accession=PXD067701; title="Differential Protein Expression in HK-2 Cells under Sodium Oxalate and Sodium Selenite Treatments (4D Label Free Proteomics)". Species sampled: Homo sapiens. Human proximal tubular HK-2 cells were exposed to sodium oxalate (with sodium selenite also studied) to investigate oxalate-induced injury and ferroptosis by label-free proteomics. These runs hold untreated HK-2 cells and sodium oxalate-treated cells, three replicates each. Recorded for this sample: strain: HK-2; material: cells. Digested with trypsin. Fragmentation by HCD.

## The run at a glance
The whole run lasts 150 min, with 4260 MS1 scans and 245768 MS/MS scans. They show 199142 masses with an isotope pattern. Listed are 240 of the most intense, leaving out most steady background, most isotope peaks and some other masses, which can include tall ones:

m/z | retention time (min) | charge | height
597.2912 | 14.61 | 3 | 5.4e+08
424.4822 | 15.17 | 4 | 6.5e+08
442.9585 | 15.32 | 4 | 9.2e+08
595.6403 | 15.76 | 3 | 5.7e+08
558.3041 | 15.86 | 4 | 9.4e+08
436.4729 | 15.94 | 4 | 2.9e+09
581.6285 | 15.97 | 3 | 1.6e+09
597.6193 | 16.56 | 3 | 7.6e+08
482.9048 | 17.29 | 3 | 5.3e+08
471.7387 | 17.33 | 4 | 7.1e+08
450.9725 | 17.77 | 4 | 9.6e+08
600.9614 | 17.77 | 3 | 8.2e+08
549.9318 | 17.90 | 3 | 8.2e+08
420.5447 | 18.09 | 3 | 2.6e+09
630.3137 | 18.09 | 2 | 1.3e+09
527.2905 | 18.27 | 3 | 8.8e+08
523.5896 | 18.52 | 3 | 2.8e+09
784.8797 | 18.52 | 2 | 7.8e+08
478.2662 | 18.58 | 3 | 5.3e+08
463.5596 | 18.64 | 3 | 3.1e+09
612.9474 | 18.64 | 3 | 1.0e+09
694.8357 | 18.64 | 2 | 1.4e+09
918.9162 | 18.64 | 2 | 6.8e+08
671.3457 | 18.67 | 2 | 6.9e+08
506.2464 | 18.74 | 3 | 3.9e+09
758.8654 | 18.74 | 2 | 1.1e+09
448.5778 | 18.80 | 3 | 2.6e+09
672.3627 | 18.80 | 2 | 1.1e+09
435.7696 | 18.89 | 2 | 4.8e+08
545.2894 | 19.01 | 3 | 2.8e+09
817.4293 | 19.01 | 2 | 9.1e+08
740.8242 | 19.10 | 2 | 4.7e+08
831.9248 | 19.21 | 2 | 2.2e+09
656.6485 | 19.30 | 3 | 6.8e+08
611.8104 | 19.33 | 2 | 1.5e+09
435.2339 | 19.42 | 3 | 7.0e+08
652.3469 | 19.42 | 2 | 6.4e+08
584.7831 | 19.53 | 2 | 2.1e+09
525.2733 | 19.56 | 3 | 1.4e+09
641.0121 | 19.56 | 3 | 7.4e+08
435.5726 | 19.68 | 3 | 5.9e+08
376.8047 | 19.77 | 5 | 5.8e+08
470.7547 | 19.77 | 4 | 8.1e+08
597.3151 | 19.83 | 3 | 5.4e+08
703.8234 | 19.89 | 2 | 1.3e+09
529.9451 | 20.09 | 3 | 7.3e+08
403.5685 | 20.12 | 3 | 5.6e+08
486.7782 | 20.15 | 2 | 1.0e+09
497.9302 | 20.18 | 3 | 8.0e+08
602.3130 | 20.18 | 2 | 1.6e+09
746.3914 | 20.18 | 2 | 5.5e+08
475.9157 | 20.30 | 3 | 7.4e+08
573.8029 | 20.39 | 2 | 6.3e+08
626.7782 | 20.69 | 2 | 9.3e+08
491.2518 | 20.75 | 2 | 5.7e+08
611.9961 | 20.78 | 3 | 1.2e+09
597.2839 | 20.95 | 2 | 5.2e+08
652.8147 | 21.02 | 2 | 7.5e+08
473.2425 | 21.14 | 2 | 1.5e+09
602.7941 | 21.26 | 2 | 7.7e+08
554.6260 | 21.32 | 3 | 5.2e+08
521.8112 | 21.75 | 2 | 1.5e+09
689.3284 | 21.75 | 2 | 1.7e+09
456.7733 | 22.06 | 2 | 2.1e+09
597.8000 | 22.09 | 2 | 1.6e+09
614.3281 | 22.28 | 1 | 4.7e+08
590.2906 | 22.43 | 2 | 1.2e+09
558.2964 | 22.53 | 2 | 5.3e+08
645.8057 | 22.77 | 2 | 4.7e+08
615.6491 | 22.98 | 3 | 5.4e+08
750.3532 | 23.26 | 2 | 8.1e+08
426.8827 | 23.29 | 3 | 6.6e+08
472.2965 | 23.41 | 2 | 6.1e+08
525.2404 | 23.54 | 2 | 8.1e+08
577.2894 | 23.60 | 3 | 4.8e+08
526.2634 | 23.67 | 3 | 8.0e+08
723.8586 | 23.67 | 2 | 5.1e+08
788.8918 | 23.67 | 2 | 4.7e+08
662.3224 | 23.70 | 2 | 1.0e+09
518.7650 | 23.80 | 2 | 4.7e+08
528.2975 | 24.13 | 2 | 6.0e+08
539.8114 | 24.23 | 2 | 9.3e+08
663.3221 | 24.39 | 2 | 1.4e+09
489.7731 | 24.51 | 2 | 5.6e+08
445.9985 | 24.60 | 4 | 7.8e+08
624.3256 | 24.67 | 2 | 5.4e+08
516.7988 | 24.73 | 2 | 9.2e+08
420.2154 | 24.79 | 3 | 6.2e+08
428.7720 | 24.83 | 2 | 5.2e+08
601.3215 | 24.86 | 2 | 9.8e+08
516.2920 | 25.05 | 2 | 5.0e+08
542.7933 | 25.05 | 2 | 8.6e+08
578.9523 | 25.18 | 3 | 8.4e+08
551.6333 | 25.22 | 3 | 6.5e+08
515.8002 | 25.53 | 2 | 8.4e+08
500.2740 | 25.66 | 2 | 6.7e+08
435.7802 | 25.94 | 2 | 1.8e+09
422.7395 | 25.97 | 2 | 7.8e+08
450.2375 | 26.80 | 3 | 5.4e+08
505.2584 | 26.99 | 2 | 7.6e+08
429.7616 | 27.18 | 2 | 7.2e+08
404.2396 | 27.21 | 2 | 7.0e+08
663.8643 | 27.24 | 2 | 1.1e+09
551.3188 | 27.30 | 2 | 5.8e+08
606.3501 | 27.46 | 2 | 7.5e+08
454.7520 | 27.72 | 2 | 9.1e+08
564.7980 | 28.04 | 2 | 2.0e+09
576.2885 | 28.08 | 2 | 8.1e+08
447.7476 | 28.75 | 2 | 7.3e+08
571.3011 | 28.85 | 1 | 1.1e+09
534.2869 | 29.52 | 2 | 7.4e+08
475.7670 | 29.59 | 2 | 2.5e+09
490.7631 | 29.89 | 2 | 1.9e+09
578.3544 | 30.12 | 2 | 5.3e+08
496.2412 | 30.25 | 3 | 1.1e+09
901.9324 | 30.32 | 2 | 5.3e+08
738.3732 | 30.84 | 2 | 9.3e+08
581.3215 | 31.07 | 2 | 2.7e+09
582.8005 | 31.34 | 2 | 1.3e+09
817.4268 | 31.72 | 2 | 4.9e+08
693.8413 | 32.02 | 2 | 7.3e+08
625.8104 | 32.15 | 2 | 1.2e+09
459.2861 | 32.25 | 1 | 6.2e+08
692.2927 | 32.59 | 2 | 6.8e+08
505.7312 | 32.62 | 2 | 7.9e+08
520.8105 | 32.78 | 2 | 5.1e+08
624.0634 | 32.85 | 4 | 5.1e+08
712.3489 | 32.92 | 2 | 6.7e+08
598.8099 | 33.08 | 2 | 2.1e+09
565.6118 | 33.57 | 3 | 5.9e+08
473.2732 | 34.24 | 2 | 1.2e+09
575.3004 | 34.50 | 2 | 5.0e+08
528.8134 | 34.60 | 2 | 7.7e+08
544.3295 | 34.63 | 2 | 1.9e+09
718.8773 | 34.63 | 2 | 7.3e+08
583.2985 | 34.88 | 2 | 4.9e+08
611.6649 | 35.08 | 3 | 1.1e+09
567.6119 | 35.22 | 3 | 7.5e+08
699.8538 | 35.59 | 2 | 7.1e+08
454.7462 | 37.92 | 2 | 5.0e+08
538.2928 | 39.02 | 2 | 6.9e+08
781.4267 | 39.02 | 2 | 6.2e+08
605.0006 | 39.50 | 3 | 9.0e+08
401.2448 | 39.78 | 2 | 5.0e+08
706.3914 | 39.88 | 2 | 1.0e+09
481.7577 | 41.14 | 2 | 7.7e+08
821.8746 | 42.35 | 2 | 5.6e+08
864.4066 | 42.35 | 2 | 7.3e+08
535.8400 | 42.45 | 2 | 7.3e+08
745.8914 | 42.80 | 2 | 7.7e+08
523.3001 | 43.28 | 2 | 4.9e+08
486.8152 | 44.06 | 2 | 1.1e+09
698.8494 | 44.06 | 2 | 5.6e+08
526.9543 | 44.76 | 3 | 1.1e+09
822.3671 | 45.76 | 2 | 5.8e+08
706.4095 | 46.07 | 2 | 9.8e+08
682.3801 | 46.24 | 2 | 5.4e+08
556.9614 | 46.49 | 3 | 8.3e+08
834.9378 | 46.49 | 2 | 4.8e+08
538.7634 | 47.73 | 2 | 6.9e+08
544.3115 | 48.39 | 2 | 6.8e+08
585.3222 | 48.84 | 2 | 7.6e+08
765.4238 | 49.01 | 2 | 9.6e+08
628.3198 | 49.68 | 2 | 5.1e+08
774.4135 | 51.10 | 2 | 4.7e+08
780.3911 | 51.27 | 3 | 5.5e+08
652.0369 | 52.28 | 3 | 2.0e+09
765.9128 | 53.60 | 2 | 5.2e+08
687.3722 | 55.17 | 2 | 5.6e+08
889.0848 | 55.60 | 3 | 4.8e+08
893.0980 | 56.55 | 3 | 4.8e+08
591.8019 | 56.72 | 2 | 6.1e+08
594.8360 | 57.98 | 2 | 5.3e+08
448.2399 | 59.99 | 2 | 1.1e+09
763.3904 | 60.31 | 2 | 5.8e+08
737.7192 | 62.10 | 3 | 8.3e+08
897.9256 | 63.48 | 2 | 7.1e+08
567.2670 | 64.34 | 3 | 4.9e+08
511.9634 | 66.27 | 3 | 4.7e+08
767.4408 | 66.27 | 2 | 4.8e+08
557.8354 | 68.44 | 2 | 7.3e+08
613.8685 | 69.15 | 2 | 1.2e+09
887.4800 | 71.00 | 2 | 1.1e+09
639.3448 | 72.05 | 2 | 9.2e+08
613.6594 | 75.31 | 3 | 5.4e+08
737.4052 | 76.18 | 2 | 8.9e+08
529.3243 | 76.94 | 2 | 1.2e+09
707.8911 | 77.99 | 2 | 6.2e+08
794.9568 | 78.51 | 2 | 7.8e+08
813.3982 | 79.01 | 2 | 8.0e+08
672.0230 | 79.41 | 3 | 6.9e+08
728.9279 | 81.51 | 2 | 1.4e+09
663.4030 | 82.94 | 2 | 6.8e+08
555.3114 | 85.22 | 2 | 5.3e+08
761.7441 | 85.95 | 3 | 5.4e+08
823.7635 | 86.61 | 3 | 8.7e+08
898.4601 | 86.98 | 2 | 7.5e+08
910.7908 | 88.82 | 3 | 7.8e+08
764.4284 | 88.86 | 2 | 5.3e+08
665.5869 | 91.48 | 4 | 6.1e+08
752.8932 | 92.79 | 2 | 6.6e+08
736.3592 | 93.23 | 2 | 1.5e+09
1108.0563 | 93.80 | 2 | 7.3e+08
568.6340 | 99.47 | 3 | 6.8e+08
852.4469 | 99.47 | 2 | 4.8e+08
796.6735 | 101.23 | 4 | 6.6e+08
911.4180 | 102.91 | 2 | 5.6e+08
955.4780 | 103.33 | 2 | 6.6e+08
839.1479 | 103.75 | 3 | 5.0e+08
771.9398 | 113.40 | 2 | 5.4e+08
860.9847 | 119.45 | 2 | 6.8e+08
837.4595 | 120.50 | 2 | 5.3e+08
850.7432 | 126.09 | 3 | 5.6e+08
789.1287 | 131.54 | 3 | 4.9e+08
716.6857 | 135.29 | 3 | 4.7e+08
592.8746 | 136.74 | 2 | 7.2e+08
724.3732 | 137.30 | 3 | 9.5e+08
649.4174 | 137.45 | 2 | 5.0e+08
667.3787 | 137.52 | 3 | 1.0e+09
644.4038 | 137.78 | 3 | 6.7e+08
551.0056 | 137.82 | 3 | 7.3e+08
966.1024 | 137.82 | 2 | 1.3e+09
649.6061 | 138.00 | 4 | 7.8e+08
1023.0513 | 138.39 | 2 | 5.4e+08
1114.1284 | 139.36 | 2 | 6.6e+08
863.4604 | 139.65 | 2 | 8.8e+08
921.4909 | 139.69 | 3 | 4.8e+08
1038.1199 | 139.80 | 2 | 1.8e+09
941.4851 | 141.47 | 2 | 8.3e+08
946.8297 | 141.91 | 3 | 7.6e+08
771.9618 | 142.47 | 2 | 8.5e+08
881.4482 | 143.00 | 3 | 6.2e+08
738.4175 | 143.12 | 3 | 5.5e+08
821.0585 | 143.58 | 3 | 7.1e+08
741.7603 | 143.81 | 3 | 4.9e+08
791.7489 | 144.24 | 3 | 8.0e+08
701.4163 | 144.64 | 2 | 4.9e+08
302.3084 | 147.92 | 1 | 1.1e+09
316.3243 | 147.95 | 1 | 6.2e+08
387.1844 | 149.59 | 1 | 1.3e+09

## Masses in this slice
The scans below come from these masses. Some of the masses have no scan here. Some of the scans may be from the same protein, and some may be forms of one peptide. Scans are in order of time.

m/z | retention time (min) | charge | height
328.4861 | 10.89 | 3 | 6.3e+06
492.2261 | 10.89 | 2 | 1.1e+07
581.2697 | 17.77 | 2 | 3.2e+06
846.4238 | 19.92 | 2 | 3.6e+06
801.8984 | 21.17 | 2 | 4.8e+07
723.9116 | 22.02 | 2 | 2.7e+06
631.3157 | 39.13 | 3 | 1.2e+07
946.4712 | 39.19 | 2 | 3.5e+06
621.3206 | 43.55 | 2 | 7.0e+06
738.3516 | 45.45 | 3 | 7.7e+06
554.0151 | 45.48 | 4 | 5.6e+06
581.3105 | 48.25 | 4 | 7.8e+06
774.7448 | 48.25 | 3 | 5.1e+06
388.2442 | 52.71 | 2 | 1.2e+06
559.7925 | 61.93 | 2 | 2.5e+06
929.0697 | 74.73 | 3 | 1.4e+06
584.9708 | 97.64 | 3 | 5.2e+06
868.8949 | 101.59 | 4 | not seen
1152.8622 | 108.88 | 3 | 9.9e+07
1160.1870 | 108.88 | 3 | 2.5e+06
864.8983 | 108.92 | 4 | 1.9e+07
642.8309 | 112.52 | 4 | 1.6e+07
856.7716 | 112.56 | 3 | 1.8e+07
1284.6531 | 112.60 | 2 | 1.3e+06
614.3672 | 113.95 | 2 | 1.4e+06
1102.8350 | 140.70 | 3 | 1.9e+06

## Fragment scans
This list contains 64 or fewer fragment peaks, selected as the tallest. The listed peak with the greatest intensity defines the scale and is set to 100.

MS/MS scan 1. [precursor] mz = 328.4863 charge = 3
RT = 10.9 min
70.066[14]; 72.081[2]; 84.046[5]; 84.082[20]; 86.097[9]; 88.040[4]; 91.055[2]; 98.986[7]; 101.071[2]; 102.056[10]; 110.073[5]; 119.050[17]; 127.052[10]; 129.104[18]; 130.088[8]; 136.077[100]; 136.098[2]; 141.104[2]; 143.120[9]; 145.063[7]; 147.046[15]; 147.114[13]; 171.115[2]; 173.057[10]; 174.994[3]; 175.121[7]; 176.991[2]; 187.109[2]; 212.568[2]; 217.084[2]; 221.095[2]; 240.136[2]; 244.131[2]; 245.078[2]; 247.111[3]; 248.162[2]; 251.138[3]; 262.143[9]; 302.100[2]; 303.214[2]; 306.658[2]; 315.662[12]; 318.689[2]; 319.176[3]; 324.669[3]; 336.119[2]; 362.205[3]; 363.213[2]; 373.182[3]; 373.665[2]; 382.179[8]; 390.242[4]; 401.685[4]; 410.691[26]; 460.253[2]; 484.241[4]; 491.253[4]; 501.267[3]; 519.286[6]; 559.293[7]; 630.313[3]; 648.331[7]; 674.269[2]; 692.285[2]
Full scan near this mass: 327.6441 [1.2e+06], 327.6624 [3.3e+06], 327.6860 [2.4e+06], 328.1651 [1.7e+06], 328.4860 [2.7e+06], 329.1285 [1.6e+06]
What each peak is: 147.114 is y1, 262.143 is y2, 390.242 is y3, 519.286 is y4, 648.331 is y5, 324.669 is y5²⁺, 382.179 is y6²⁺, 410.691 is y7²⁺, 221.095 is b2, 336.119 is b3, 129.104 is y1-H2O, 130.088 is y1-NH3, 244.131 is y2-H2O, 187.109 is y3-NH3²⁺, 501.267 is y4-H2O, 251.138 is y4-H2O²⁺, 630.313 is y5-H2O, 315.662 is y5-H2O²⁺, 373.182 is y6-H2O²⁺, 373.665 is y6-NH3²⁺, 401.685 is y7-H2O²⁺, 145.063 is GD-CO internal, 173.057 is GD internal, 302.100 is GDE internal, 84.046 is Imm-E-H2O, 84.082 is Imm-K-NH3, 88.040 is Imm-D, 102.056 is Imm-E, 136.077 is Imm-Y
First choice: YGDEEKDK, probability 99%

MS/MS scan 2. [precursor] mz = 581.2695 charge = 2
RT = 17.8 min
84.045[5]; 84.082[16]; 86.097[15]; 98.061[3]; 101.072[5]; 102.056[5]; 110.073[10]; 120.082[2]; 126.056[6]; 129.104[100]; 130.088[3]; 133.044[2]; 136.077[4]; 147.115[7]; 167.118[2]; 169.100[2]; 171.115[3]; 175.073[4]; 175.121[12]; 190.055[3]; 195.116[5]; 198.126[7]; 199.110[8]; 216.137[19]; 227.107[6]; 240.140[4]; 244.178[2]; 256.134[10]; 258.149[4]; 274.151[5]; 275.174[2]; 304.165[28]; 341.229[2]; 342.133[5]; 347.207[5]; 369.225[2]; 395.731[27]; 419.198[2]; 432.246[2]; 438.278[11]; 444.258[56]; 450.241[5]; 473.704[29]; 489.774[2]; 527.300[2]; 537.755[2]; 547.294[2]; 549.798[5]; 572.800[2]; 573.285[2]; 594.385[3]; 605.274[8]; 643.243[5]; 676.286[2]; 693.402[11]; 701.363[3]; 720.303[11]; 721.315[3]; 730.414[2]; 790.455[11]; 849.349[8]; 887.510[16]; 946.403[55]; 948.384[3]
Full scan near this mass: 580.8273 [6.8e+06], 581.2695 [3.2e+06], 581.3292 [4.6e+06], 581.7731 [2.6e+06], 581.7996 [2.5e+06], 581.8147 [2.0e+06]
What each peak is: 175.121 is y1, 304.165 is y2, 419.198 is y3, 605.274 is y4, 720.303 is y5, 849.349 is y6, 946.403 is y7, 473.704 is y7²⁺, 537.755 is y8²⁺, 216.137 is b2, 198.126 is b2-H2O, 199.110 is b2-NH3, 342.133 is PED internal, 643.243 is PEDWD internal, 84.045 is Imm-E-H2O, 84.082 is Imm-K-NH3, 102.056 is Imm-E
First choice: SKPEDWDER, probability 99%

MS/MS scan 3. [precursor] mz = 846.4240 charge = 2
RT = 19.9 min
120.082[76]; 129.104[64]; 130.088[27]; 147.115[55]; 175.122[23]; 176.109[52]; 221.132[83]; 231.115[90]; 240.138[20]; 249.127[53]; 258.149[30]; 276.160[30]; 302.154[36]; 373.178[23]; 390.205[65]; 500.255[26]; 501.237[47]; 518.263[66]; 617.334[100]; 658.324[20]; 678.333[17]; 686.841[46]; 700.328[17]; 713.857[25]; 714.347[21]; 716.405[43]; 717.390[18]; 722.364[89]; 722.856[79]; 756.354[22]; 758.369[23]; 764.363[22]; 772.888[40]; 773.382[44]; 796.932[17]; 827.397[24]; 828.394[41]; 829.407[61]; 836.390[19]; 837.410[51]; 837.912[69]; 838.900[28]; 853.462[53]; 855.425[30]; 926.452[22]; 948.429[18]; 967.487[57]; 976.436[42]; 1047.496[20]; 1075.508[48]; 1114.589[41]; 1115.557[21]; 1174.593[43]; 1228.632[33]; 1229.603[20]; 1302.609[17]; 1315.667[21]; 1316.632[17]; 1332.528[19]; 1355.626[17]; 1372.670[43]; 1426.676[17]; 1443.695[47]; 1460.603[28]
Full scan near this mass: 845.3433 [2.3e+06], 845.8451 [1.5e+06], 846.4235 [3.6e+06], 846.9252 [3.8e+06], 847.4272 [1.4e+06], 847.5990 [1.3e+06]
What each peak is: 147.115 is y1, 276.160 is y2, 390.205 is y3, 518.263 is y4, 617.334 is y5, 716.405 is y6, 853.462 is y7, 967.487 is y8, 1114.589 is y9, 1228.632 is y10, 1315.667 is y11, 658.324 is y11²⁺, 1372.670 is y12, 686.841 is y12²⁺, 1443.695 is y13, 722.364 is y13²⁺, 772.888 is y14²⁺, 249.127 is b2, 976.436 is b9, 1075.508 is b10, 1174.593 is b11, 1302.609 is b12, 773.382 is b14²⁺, 129.104 is y1-H2O, 130.088 is y1-NH3, 258.149 is y2-H2O, 373.178 is y3-NH3, 500.255 is y4-H2O, 501.237 is y4-NH3, 1355.626 is y12-NH3, 678.333 is y12-NH3²⁺, 1426.676 is y13-NH3, 713.857 is y13-NH3²⁺, 231.115 is b2-H2O, 302.154 is b3-H2O, 700.328 is b13-NH3²⁺, 764.363 is b14-H2O²⁺, 221.132 is a2, 837.410 is p-H2O²⁺, 837.912 is p-NH3²⁺, 120.082 is Imm-F
First choice: FTAGSNFNHVVQNEK, probability 99%

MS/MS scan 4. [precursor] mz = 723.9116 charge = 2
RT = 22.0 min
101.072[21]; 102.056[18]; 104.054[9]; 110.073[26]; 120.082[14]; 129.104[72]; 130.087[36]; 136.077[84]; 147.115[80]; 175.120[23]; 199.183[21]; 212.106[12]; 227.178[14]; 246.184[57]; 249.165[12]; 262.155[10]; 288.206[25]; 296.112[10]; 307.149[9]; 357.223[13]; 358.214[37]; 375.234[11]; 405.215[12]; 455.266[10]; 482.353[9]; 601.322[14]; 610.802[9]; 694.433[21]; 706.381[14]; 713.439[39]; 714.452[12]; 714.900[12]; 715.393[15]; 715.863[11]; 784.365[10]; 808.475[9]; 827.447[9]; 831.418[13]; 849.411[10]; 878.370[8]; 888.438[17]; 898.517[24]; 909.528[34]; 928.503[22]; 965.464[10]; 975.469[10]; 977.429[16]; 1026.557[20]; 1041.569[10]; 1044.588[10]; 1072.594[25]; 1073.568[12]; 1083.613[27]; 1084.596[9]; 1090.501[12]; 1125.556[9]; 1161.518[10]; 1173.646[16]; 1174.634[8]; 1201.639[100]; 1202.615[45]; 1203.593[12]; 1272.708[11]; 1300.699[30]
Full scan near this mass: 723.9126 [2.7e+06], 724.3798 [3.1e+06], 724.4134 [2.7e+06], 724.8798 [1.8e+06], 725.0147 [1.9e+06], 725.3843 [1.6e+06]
What each peak is: 147.115 is y1, 246.184 is y2, 375.234 is y3, 965.464 is y8, 227.178 is b2, 482.353 is b4, 694.433 is b6, 808.475 is b7, 909.528 is b8, 455.266 is b8²⁺, 1072.594 is b9, 1201.639 is b10, 601.322 is b10²⁺, 1300.699 is b11, 129.104 is y1-H2O, 130.087 is y1-NH3, 357.223 is y3-H2O, 1202.615 is y10-H2O, 199.183 is a2, 1173.646 is a10, 1272.708 is a11, 714.900 is p-H2O²⁺, 715.393 is p-NH3²⁺, 102.056 is Imm-E, 136.077 is Imm-Y
First choice: LIVRPDNTYEVK, probability 99%

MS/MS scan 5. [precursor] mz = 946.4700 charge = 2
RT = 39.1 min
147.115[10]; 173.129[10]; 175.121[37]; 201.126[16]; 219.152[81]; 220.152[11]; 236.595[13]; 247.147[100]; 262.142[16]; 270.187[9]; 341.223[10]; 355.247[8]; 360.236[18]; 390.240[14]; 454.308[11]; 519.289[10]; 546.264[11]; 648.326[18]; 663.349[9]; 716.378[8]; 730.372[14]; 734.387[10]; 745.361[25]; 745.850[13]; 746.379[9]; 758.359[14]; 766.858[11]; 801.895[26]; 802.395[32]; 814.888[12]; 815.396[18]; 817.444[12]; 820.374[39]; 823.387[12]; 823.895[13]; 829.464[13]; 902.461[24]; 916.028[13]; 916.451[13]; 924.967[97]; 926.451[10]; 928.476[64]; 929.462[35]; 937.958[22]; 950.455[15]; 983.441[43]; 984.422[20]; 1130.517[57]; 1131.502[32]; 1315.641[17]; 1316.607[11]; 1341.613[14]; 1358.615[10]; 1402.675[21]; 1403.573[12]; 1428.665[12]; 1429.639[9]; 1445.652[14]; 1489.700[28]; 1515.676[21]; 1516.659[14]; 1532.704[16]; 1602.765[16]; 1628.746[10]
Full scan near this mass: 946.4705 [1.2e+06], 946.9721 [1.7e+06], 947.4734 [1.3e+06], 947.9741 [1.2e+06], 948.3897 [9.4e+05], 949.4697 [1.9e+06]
Compared with scan 1, this peptide measures about 908.49 Da heavier. Shared peaks include that scan's y1, y2, y3, y4 and y5.
What each peak is: 147.115 is y1, 262.142 is y2, 390.240 is y3, 519.289 is y4, 648.326 is y5, 820.374 is y7, 983.441 is y8, 1130.517 is y9, 1358.615 is y11, 1445.652 is y12, 1532.704 is y13, 766.858 is y13²⁺, 823.387 is y14²⁺, 247.147 is b2, 360.236 is b3, 1341.613 is y11-NH3, 1515.676 is y13-NH3, 1628.746 is y14-NH3, 814.888 is y14-NH3²⁺, 219.152 is a2, 937.958 is p-NH3²⁺, 815.396 is y14-NH3²⁺ iso1, 823.895 is y14²⁺ iso1
First choice: FVLSSGK[Carbamyl]FYGDEEKDK, probability 90%

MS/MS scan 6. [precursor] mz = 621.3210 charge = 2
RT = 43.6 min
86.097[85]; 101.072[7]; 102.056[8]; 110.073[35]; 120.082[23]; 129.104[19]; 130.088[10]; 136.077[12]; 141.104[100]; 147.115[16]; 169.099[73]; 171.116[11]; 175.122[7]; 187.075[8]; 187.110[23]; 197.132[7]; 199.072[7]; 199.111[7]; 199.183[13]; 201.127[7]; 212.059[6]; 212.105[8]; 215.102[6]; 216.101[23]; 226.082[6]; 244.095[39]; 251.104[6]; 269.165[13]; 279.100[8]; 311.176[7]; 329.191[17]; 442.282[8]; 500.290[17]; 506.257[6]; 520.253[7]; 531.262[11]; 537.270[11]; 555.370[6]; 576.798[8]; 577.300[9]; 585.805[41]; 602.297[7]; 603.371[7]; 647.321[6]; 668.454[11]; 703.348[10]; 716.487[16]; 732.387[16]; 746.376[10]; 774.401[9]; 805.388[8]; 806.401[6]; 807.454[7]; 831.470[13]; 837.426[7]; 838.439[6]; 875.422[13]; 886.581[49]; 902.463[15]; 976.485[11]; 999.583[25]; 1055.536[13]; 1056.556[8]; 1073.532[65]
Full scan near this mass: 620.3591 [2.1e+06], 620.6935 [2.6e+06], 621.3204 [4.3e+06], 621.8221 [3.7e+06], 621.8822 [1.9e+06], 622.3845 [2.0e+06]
What each peak is: 269.165 is y2, 531.262 is y4, 602.297 is y5, 703.348 is y6, 774.401 is y7, 875.422 is y8, 976.485 is y9, 1073.532 is y10, 537.270 is y10²⁺, 585.805 is y11²⁺, 169.099 is b2, 1055.536 is y10-H2O, 576.798 is y11-H2O²⁺, 141.104 is a2, 171.116 is PT-CO internal, 199.111 is PT internal, 86.097 is Imm-L/I, 110.073 is Imm-H, 120.082 is Imm-F, 577.300 is y11-H2O²⁺ iso1
First choice: APPTTATAFDHL, probability 99%

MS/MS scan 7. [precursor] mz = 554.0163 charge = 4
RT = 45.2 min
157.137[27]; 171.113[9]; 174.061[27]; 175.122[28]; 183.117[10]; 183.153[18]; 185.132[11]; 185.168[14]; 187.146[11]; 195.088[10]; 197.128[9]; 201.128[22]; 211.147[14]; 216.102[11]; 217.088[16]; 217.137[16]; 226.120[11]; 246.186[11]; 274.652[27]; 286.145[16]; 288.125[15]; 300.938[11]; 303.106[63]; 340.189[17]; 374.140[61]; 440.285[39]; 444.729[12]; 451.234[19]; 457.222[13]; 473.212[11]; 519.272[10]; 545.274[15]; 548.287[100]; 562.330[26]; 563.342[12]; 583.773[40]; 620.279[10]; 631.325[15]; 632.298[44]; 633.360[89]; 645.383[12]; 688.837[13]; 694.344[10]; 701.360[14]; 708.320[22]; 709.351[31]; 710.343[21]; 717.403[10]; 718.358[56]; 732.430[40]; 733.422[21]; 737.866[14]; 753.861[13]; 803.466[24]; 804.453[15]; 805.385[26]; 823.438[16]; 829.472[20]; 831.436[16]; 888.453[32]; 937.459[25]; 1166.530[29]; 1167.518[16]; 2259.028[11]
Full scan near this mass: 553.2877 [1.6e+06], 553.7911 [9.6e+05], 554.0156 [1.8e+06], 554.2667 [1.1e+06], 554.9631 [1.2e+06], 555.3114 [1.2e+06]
What each peak is: 175.122 is y1, 451.234 is y3, 226.120 is y3²⁺, 548.287 is y4, 274.652 is y4²⁺, 708.320 is y5, 288.125 is b3, 1166.530 is b10, 583.773 is b10²⁺, 632.298 is b11²⁺, 688.837 is b12²⁺
First choice: TDAFSQHHLEPLEC[Carbamidomethyl]PFER, probability 90%

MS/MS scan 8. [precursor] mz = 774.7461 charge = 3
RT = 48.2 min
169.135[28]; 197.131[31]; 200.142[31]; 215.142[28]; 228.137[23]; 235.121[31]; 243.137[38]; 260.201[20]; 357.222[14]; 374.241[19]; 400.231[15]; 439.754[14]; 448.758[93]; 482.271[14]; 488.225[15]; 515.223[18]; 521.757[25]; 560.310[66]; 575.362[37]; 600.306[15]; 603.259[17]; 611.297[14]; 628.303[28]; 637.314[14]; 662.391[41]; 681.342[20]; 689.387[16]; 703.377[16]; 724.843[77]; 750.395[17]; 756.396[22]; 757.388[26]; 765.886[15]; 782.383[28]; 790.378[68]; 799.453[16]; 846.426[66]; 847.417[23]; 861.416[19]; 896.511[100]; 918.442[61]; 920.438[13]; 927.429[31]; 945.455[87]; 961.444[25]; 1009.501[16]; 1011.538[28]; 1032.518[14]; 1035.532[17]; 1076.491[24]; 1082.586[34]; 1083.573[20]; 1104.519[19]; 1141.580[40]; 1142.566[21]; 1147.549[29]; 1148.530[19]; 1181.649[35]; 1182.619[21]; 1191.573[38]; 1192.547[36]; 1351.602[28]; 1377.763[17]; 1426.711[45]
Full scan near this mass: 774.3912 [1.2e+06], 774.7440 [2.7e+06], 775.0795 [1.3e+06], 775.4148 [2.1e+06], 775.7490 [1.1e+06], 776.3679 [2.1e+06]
What each peak is: 260.201 is y2, 575.362 is y5, 662.391 is y6, 799.453 is y7, 400.231 is y7²⁺, 896.511 is y8, 448.758 is y8²⁺, 1011.538 is y9, 1082.586 is y10, 1181.649 is y11, 1377.763 is y13, 689.387 is y13²⁺, 228.137 is b2, 681.342 is b6, 782.383 is b7, 945.455 is b8, 521.757 is b9²⁺, 1141.580 is b10, 1426.711 is b13, 439.754 is y8-H2O²⁺, 927.429 is b8-H2O, 200.142 is a2, 637.314 is PHSPFA internal
First choice: NLSTHQTYPVVADPHSPFAIK, probability 99%
Apparently also in the isolation window: ELISWGAPGSADSTR/2 at m/z 773.89, with 243.137 is b2, 790.378 is y8, 861.416 is y9, 918.442 is y10, 1104.519 is y11

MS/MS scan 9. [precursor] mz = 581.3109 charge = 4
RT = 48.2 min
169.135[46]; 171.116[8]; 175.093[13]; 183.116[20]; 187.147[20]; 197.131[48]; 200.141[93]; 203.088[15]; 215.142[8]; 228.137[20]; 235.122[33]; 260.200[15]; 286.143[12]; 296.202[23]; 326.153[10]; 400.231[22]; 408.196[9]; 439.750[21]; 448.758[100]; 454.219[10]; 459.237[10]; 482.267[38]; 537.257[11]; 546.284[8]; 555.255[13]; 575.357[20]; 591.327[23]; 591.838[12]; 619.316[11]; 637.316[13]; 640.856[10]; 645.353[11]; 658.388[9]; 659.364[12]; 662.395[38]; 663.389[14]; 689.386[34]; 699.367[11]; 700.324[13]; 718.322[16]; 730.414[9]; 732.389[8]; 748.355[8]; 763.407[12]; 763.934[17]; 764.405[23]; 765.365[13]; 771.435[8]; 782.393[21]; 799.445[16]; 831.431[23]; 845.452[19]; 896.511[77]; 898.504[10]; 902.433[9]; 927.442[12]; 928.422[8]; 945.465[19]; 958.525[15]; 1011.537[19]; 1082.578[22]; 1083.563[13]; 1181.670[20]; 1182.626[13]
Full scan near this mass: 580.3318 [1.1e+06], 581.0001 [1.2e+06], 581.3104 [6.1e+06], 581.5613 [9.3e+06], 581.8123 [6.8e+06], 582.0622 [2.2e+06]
The same neutral mass as scan 8, in a different charge state and at about the same time. The peaks in common include scan 8's y6, y7, y7²⁺, y8, y8²⁺, y9, y10 and y13²⁺.
What each peak is: 260.200 is y2, 575.357 is y5, 662.395 is y6, 799.445 is y7, 400.231 is y7²⁺, 896.511 is y8, 448.758 is y8²⁺, 1011.537 is y9, 1082.578 is y10, 591.327 is y11²⁺, 640.856 is y12²⁺, 689.386 is y13²⁺, 228.137 is b2, 782.393 is b7, 945.465 is b8, 439.750 is y8-H2O²⁺, 765.365 is b7-NH3, 927.442 is b8-H2O, 928.422 is b8-NH3, 200.141 is a2, 169.135 is PV-CO internal, 171.116 is VA internal, 197.131 is PV internal, 235.122 is PH internal, 286.143 is VAD internal, 296.202 is PVV internal, 482.267 is PVVAD internal, 637.316 is PHSPFA internal
First choice: NLSTHQTYPVVADPHSPFAIK, probability 99%

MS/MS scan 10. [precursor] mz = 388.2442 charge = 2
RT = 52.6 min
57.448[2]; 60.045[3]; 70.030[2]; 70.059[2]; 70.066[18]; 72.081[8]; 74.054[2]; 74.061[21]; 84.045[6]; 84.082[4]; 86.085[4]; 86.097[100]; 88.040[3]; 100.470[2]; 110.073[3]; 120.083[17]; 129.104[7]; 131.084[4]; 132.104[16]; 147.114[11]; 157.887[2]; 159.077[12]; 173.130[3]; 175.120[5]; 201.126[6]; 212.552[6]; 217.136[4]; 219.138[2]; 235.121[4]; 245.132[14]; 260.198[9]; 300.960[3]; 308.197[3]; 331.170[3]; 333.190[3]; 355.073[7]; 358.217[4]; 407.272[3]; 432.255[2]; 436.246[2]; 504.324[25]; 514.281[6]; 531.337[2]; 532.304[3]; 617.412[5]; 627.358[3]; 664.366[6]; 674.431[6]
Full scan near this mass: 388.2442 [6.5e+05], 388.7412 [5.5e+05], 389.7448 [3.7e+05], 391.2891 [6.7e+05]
What each peak is: 147.114 is y1, 260.198 is y2, 407.272 is y3, 504.324 is y4, 617.412 is y5, 674.431 is y6, 159.077 is b2, 129.104 is y1-H2O, 74.061 is a1, 131.084 is a2, 217.136 is PF-CO internal, 245.132 is PF internal, 358.217 is LPF internal, 70.066 is Imm-P, 84.082 is Imm-K-NH3, 86.097 is Imm-L/I, 120.083 is Imm-F
First choice: TGLPFIK, probability 99%

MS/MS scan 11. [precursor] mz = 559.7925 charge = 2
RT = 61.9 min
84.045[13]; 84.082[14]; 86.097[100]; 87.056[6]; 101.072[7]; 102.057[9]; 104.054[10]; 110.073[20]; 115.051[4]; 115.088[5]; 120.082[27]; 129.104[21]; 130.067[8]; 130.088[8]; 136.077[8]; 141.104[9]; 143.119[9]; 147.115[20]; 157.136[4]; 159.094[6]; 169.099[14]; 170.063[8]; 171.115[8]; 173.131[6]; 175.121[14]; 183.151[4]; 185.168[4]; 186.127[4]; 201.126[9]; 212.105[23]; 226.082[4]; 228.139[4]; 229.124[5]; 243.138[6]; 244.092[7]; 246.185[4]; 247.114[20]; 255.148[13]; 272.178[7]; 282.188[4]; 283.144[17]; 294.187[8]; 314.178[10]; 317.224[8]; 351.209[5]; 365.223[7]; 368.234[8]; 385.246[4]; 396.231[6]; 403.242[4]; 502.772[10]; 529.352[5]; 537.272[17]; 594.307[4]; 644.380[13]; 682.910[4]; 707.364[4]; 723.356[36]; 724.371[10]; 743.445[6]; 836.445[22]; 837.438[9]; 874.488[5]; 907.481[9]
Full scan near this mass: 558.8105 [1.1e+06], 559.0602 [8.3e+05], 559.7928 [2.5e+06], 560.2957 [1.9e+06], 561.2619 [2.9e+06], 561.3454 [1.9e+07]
What each peak is: 147.115 is y1, 294.187 is y2, 365.223 is y3, 537.272 is y5, 723.356 is y6, 836.445 is y7, 907.481 is y8, 502.772 is y9²⁺, 115.051 is b2, 212.105 is b3, 283.144 is b4, 396.231 is b5, 129.104 is y1-H2O, 130.088 is y1-NH3, 87.056 is a2, 255.148 is a4, 368.234 is a5, 141.104 is PA-CO internal, 169.099 is PA internal, 282.188 is PAL internal, 84.082 is Imm-K-NH3, 86.097 is Imm-L/I, 120.082 is Imm-F, 159.094 is Imm-W
First choice: GGPALWGDAFK, probability 99%

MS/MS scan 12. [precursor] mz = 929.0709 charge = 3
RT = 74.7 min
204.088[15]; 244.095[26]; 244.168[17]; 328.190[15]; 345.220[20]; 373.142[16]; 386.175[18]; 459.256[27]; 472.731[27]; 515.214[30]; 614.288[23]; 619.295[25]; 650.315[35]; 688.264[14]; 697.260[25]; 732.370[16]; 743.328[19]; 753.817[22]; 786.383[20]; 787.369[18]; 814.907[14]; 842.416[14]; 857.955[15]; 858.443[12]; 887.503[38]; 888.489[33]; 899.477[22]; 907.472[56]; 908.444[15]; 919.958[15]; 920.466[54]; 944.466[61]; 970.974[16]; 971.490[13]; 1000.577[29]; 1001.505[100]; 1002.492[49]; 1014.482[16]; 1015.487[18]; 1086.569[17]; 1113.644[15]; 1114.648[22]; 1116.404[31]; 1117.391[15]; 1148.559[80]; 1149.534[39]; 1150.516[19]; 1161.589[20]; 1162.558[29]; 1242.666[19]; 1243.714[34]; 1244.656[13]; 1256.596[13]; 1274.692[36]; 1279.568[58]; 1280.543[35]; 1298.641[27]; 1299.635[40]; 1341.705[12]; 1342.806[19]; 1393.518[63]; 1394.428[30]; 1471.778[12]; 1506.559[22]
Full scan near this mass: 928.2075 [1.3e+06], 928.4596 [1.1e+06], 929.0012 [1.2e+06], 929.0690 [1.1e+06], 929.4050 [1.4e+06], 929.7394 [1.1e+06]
What each peak is: 459.256 is y5, 619.295 is y6, 732.370 is y7, 944.466 is y9, 472.731 is y9²⁺, 1148.559 is y11, 1279.568 is y12, 244.095 is b2, 1116.404 is b10, 1393.518 is b12, 697.260 is b12²⁺, 1506.559 is b13, 688.264 is b12-H2O²⁺
First choice: DQTDMHGDSEYNIMFGPDIC[Carbamidomethyl]GPGTK, probability 90%

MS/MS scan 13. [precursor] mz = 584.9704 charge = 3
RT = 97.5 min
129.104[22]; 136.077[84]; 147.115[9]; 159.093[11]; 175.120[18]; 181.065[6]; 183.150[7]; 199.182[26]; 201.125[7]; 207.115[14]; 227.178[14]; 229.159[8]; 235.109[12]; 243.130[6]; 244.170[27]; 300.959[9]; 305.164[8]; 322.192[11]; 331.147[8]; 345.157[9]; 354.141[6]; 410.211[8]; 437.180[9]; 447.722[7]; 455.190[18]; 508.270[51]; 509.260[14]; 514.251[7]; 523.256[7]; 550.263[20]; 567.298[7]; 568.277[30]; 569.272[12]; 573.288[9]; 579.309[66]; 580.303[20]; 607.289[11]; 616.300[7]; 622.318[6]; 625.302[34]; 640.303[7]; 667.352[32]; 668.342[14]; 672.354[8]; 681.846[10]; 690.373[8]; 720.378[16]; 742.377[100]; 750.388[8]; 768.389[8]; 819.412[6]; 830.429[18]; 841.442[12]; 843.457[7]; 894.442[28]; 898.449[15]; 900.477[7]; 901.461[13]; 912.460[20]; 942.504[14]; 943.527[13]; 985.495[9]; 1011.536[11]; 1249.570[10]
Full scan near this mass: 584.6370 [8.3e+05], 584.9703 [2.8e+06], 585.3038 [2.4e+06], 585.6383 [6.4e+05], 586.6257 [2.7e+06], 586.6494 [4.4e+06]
What each peak is: 175.120 is y1, 322.192 is y2, 508.270 is y3, 579.309 is y4, 742.377 is y5, 841.442 is y6, 898.449 is y7, 985.495 is y8, 819.412 is y14²⁺, 354.141 is b3, 455.190 is b4, 568.277 is b5, 667.352 is b6, 768.389 is b7, 912.460 is b9, 1011.536 is b10, 305.164 is y2-NH3, 437.180 is b4-H2O, 550.263 is b5-H2O, 750.388 is b7-H2O, 894.442 is b9-H2O, 447.722 is b9-H2O²⁺, 201.125 is VT internal, 207.115 is YA-CO internal, 235.109 is YA internal, 136.077 is Imm-Y, 159.093 is Imm-W
First choice: DTHTLVTSGVYAWFR, probability 99%

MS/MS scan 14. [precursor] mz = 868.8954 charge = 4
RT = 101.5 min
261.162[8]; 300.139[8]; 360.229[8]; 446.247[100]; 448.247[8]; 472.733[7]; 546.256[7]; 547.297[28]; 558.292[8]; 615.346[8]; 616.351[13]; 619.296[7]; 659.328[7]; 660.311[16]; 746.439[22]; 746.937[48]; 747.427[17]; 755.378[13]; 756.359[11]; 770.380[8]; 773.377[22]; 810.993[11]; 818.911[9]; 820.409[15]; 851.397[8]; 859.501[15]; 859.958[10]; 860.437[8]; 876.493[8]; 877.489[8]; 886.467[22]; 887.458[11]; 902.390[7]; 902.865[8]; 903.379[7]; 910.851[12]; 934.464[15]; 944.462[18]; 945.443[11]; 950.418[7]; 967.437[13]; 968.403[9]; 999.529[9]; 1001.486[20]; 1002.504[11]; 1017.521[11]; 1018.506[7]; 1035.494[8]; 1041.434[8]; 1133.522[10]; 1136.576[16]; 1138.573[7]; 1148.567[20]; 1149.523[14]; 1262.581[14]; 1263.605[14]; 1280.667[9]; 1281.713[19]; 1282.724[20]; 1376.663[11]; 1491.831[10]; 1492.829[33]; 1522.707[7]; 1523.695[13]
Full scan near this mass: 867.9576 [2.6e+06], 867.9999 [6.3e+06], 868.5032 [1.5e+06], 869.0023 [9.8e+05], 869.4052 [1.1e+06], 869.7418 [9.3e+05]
What each peak is: 619.296 is y6, 944.462 is y9, 472.733 is y9²⁺, 1001.486 is y10, 1148.567 is y11, 1522.707 is y14, 261.162 is b2, 1262.581 is b11, 770.380 is b7-NH3
First choice: LFPNSLDQTDMHGDSEYNIM[Oxidation]FGPDIC[Carbamidomethyl]GPGTK, probability 35%; or LFPNSLDQTDM[Oxidation]HGDSEYNIMFGPDIC[Carbamidomethyl]GPGTK, probability 20%; or something else, probability 45%

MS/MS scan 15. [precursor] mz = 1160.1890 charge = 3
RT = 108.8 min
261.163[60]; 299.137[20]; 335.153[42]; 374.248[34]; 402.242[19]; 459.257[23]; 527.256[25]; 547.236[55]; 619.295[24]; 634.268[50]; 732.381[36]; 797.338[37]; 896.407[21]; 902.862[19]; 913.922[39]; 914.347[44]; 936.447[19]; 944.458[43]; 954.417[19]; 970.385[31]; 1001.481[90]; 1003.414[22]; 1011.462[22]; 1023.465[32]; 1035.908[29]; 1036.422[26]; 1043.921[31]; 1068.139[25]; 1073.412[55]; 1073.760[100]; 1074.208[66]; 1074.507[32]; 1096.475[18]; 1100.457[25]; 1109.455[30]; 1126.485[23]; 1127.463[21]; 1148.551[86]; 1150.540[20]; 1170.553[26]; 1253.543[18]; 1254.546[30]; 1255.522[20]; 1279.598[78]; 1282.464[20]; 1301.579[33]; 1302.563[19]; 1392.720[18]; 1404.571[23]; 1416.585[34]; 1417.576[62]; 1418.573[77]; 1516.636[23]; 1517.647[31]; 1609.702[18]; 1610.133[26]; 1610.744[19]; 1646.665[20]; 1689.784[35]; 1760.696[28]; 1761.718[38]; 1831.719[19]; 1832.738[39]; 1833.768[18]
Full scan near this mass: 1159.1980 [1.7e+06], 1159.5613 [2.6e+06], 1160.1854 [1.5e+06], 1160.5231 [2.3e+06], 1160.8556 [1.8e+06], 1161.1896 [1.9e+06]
What each peak is: 402.242 is y4, 459.257 is y5, 619.295 is y6, 732.381 is y7, 944.458 is y9, 1001.481 is y10, 1148.551 is y11, 1279.598 is y12, 954.417 is y17²⁺, 1609.702 is y29²⁺, 261.163 is b2, 1043.921 is b18²⁺, 1100.457 is b19²⁺, 1003.414 is y18-NH3²⁺, 299.137 is PNS internal
First choice: LFPNSLDQTDMHGDSEYNIMFGPDIC[Carbamidomethyl]GPGTK, carrying a sodium ion in place of a proton (+21.982 Da) at an undetermined site, probability 40%; or something else, probability 60%

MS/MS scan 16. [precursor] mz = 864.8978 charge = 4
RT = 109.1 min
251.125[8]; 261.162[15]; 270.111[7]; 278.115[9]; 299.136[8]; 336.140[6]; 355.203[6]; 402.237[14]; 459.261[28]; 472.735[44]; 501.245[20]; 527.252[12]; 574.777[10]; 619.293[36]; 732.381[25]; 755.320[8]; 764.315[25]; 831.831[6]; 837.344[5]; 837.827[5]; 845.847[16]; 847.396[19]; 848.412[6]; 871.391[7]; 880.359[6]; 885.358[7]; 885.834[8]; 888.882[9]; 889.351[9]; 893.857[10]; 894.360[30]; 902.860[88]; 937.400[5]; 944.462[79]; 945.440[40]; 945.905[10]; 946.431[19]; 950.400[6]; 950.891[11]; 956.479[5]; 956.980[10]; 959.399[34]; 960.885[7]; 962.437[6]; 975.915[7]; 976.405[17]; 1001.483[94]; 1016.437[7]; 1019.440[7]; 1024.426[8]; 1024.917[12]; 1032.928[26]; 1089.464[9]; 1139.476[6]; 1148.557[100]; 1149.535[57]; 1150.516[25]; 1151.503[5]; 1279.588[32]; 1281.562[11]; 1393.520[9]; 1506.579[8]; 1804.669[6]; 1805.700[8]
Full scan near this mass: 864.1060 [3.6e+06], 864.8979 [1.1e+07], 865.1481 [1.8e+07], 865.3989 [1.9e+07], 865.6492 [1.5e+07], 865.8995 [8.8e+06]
Against scan 12, this peptide measures about 671.37 Da heavier. Recurring here: that scan's y5, y6, y7, y9, y9²⁺, y11 and y12. Shifted by that mass, divided by the ion's charge: that scan's b12²⁺ to 1032.928 (b18²⁺ here).
What each peak is: 402.237 is y4, 459.261 is y5, 619.293 is y6, 732.381 is y7, 847.396 is y8, 944.462 is y9, 472.735 is y9²⁺, 1001.483 is y10, 501.245 is y10²⁺, 1148.557 is y11, 574.777 is y11²⁺, 1279.588 is y12, 261.162 is b2, 975.915 is b17²⁺, 1032.928 is b18²⁺, 1089.464 is b19²⁺, 1024.426 is b18-NH3²⁺, 270.111 is GPD internal, 278.115 is YN internal, 299.136 is PNS internal, 336.140 is MFG internal, 527.252 is PNSLD internal
First choice: LFPNSLDQTDMHGDSEYNIMFGPDIC[Carbamidomethyl]GPGTK, probability 90%

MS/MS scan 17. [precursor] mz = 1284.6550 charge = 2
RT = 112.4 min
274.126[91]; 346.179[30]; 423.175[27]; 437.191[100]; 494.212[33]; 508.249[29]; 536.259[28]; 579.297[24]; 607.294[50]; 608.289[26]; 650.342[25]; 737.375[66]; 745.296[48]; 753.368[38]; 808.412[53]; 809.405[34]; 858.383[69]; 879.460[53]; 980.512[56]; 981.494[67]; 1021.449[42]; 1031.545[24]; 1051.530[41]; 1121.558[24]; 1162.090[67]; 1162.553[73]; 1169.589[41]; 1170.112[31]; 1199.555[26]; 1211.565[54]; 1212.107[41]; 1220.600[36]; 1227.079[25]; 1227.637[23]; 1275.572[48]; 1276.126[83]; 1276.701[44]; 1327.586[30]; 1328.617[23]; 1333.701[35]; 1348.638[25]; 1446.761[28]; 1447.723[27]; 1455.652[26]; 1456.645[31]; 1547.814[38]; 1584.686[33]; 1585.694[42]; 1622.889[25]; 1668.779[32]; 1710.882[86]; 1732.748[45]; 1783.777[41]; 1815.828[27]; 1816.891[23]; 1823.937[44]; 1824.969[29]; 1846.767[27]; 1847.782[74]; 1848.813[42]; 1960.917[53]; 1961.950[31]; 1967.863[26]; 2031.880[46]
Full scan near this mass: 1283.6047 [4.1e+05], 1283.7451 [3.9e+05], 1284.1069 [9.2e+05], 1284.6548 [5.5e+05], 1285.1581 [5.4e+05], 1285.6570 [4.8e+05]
What each peak is: 753.368 is y6, 1121.558 is y9, 1220.600 is y10, 1333.701 is y11, 1446.761 is y12, 1547.814 is y13, 1710.882 is y14, 1823.937 is y15, 1031.545 is y17²⁺, 1169.589 is y19²⁺, 1348.638 is b11, 1447.723 is b12, 1211.565 is b20²⁺, 1276.126 is p-NH3²⁺
First choice: DDEFTHLYTLIVRPDNTYEVK, probability 90%

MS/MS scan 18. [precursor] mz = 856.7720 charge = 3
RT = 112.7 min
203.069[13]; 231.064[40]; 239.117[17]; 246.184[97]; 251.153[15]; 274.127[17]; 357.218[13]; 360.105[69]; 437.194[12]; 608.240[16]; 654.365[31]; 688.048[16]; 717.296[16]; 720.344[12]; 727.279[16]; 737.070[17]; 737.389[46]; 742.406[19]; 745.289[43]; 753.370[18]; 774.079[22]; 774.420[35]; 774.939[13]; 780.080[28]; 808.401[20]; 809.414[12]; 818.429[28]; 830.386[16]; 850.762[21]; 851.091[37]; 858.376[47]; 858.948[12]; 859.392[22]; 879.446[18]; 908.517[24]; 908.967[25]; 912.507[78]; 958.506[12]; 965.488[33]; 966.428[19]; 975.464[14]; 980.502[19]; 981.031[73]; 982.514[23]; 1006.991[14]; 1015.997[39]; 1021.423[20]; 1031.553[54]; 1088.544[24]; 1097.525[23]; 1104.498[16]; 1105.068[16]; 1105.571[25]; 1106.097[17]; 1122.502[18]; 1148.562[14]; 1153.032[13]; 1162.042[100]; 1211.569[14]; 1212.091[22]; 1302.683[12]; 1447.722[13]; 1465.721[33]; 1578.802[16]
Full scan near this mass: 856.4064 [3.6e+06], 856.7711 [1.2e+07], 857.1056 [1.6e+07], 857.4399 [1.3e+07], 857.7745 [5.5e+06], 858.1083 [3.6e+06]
The same neutral mass as scan 17, in a different charge state and at about the same time. Recurring here: scan 17's b12, b20²⁺, y6 and y17²⁺.
What each peak is: 246.184 is y2, 753.370 is y6, 774.420 is y13²⁺, 912.507 is y15²⁺, 981.031 is y16²⁺, 1031.553 is y17²⁺, 1105.068 is y18²⁺, 780.080 is y19³⁺, 231.064 is b2, 360.105 is b3, 745.289 is b6, 858.376 is b7, 1021.423 is b8, 1447.722 is b12, 965.488 is b16²⁺, 1015.997 is b17²⁺, 1097.525 is b18²⁺, 1162.042 is b19²⁺, 1211.569 is b20²⁺, 357.218 is y3-H2O, 727.279 is b6-H2O, 1006.991 is b17-H2O²⁺, 1153.032 is b19-H2O²⁺, 203.069 is a2, 850.762 is p-H2O³⁺, 851.091 is p-NH3³⁺, 239.117 is TH internal, 1105.571 is y18²⁺ iso1
First choice: DDEFTHLYTLIVRPDNTYEVK, probability 99%

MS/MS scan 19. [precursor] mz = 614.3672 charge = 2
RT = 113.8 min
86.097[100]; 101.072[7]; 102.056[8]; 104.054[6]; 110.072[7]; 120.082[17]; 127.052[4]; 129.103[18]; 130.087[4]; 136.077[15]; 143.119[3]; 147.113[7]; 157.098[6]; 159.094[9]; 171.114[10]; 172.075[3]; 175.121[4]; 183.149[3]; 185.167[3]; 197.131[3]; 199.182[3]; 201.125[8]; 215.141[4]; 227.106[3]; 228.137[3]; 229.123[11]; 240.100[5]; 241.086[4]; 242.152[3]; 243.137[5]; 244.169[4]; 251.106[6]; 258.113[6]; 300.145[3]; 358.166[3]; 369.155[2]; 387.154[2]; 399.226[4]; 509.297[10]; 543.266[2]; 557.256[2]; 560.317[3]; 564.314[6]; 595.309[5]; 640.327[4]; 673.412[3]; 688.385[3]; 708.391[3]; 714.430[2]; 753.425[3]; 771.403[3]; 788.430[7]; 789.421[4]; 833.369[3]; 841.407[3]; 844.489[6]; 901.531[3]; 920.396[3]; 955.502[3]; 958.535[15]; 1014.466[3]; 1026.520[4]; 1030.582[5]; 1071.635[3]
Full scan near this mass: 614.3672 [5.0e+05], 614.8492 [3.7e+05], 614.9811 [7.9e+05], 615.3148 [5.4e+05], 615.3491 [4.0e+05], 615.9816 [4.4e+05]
What each peak is: 147.113 is y1, 560.317 is y4, 673.412 is y5, 788.430 is y6, 901.531 is y7, 958.535 is y8, 1071.635 is y9, 157.098 is b2, 130.087 is y1-NH3, 771.403 is y6-NH3, 129.103 is a2, 143.119 is LG-CO internal, 171.114 is LG internal, 228.137 is QV internal, 399.226 is LGLD internal, 86.097 is Imm-L/I, 101.072 is Imm-Q, 159.094 is Imm-W
First choice: GVLGLDLWQVK, probability 99%

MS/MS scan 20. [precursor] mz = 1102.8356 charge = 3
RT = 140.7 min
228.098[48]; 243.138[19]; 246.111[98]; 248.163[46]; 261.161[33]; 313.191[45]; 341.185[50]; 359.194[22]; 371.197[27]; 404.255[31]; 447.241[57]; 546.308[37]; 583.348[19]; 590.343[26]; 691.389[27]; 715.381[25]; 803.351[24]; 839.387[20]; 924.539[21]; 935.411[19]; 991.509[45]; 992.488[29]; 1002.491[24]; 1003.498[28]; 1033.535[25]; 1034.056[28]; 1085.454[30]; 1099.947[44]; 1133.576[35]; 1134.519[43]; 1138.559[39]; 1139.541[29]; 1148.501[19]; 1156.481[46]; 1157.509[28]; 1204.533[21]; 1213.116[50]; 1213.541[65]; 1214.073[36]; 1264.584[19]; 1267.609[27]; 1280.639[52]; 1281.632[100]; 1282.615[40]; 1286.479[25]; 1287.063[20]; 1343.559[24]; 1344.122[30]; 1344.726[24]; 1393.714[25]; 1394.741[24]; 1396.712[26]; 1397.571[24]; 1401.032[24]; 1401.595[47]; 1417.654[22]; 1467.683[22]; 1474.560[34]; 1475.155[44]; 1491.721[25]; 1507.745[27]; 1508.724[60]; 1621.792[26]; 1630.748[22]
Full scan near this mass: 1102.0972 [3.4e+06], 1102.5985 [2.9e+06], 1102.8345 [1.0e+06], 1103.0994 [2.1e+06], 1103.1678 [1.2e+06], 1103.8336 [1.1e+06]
What each peak is: 248.163 is y2, 404.255 is y4, 590.343 is y5, 691.389 is y6, 991.509 is y9, 1138.559 is y10, 1267.609 is y11, 1467.683 is y13, 1630.748 is y14, 1099.947 is y19²⁺, 1156.481 is y20²⁺, 1343.559 is y23²⁺, 246.111 is b3, 359.194 is b4, 1204.533 is y21-NH3²⁺, 228.098 is b3-H2O, 341.185 is b4-H2O
First choice: SGTIFDNFLITNDEAYAEEFGNETWGVTK and a calcium ion in place of two protons (+37.947 Da), position not fixed by the fragments, probability 40%; or something else, probability 60%

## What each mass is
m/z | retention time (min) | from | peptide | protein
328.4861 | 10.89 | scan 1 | YGDEEKDK | CALR
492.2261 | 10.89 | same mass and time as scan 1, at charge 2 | YGDEEKDK | CALR
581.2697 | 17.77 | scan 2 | SKPEDWDER | CALR
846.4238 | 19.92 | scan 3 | FTAGSNFNHVVQNEK | ICMT
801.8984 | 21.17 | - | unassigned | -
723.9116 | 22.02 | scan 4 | LIVRPDNTYEVK | CALR
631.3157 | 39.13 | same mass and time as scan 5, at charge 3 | FVLSSGK[Carbamyl]FYGDEEKDK | CALR
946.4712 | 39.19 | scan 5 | FVLSSGK[Carbamyl]FYGDEEKDK | CALR
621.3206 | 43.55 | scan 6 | APPTTATAFDHL | PAX8
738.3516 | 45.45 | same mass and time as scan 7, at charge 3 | TDAFSQHHLEPLEC[Carbamidomethyl]PFER | PAX8
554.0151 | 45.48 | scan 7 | TDAFSQHHLEPLEC[Carbamidomethyl]PFER | PAX8
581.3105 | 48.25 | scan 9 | NLSTHQTYPVVADPHSPFAIK | PAX8
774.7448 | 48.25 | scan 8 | NLSTHQTYPVVADPHSPFAIK | PAX8
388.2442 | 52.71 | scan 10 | TGLPFIK | ICMT
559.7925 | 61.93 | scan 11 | GGPALWGDAFK | NIPSNAP3A
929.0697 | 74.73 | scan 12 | DQTDMHGDSEYNIMFGPDIC[Carbamidomethyl]GPGTK | CALR
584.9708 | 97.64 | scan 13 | DTHTLVTSGVYAWFR | ICMT
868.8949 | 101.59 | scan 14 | LFPNSLDQTDMHGDSEYNIM[Oxidation]FGPDIC[Carbamidomethyl]GPGTK (only a guess) | CALR, if the peptide is right
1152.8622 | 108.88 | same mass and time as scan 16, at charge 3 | LFPNSLDQTDMHGDSEYNIMFGPDIC[Carbamidomethyl]GPGTK | CALR
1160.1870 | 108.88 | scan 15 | LFPNSLDQTDMHGDSEYNIMFGPDIC[Carbamidomethyl]GPGTK and a sodium ion in place of a proton (+21.982 Da), position not fixed by the fragments (only a guess) | CALR, if the peptide is right
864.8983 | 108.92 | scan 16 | LFPNSLDQTDMHGDSEYNIMFGPDIC[Carbamidomethyl]GPGTK | CALR
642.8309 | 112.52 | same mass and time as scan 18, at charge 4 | DDEFTHLYTLIVRPDNTYEVK | CALR
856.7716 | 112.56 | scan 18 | DDEFTHLYTLIVRPDNTYEVK | CALR
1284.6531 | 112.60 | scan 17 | DDEFTHLYTLIVRPDNTYEVK | CALR
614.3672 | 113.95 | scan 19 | GVLGLDLWQVK | CALR
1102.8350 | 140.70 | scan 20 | SGTIFDNFLITNDEAYAEEFGNETWGVTK plus a calcium ion in place of two protons (+37.947 Da), site not determined (only a guess) | CALR, if the peptide is right

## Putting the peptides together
- Scans 1, 2, 4, 5, 12, 16, 17, 18 and 19: 8 peptides of Calreticulin (CALR, P27797). These scans cover residues 49-64, 112-142, 165-185, 214-222 and 312-322 of its 417 residues. Scans 14, 15 and 20 may belong here too.
- Scans 3, 10 and 13: 3 peptides of Protein-S-isoprenylcysteine O-methyltransferase (ICMT, O60725). These scans cover residues 179-193, 195-209 and 272-278 of its 284 residues.
- Scans 6, 7, 8 and 9: 3 peptides of Paired box protein Pax-8 (PAX8, Q06710). These scans cover residues 225-242, 288-308 and 439-450 of its 450 residues.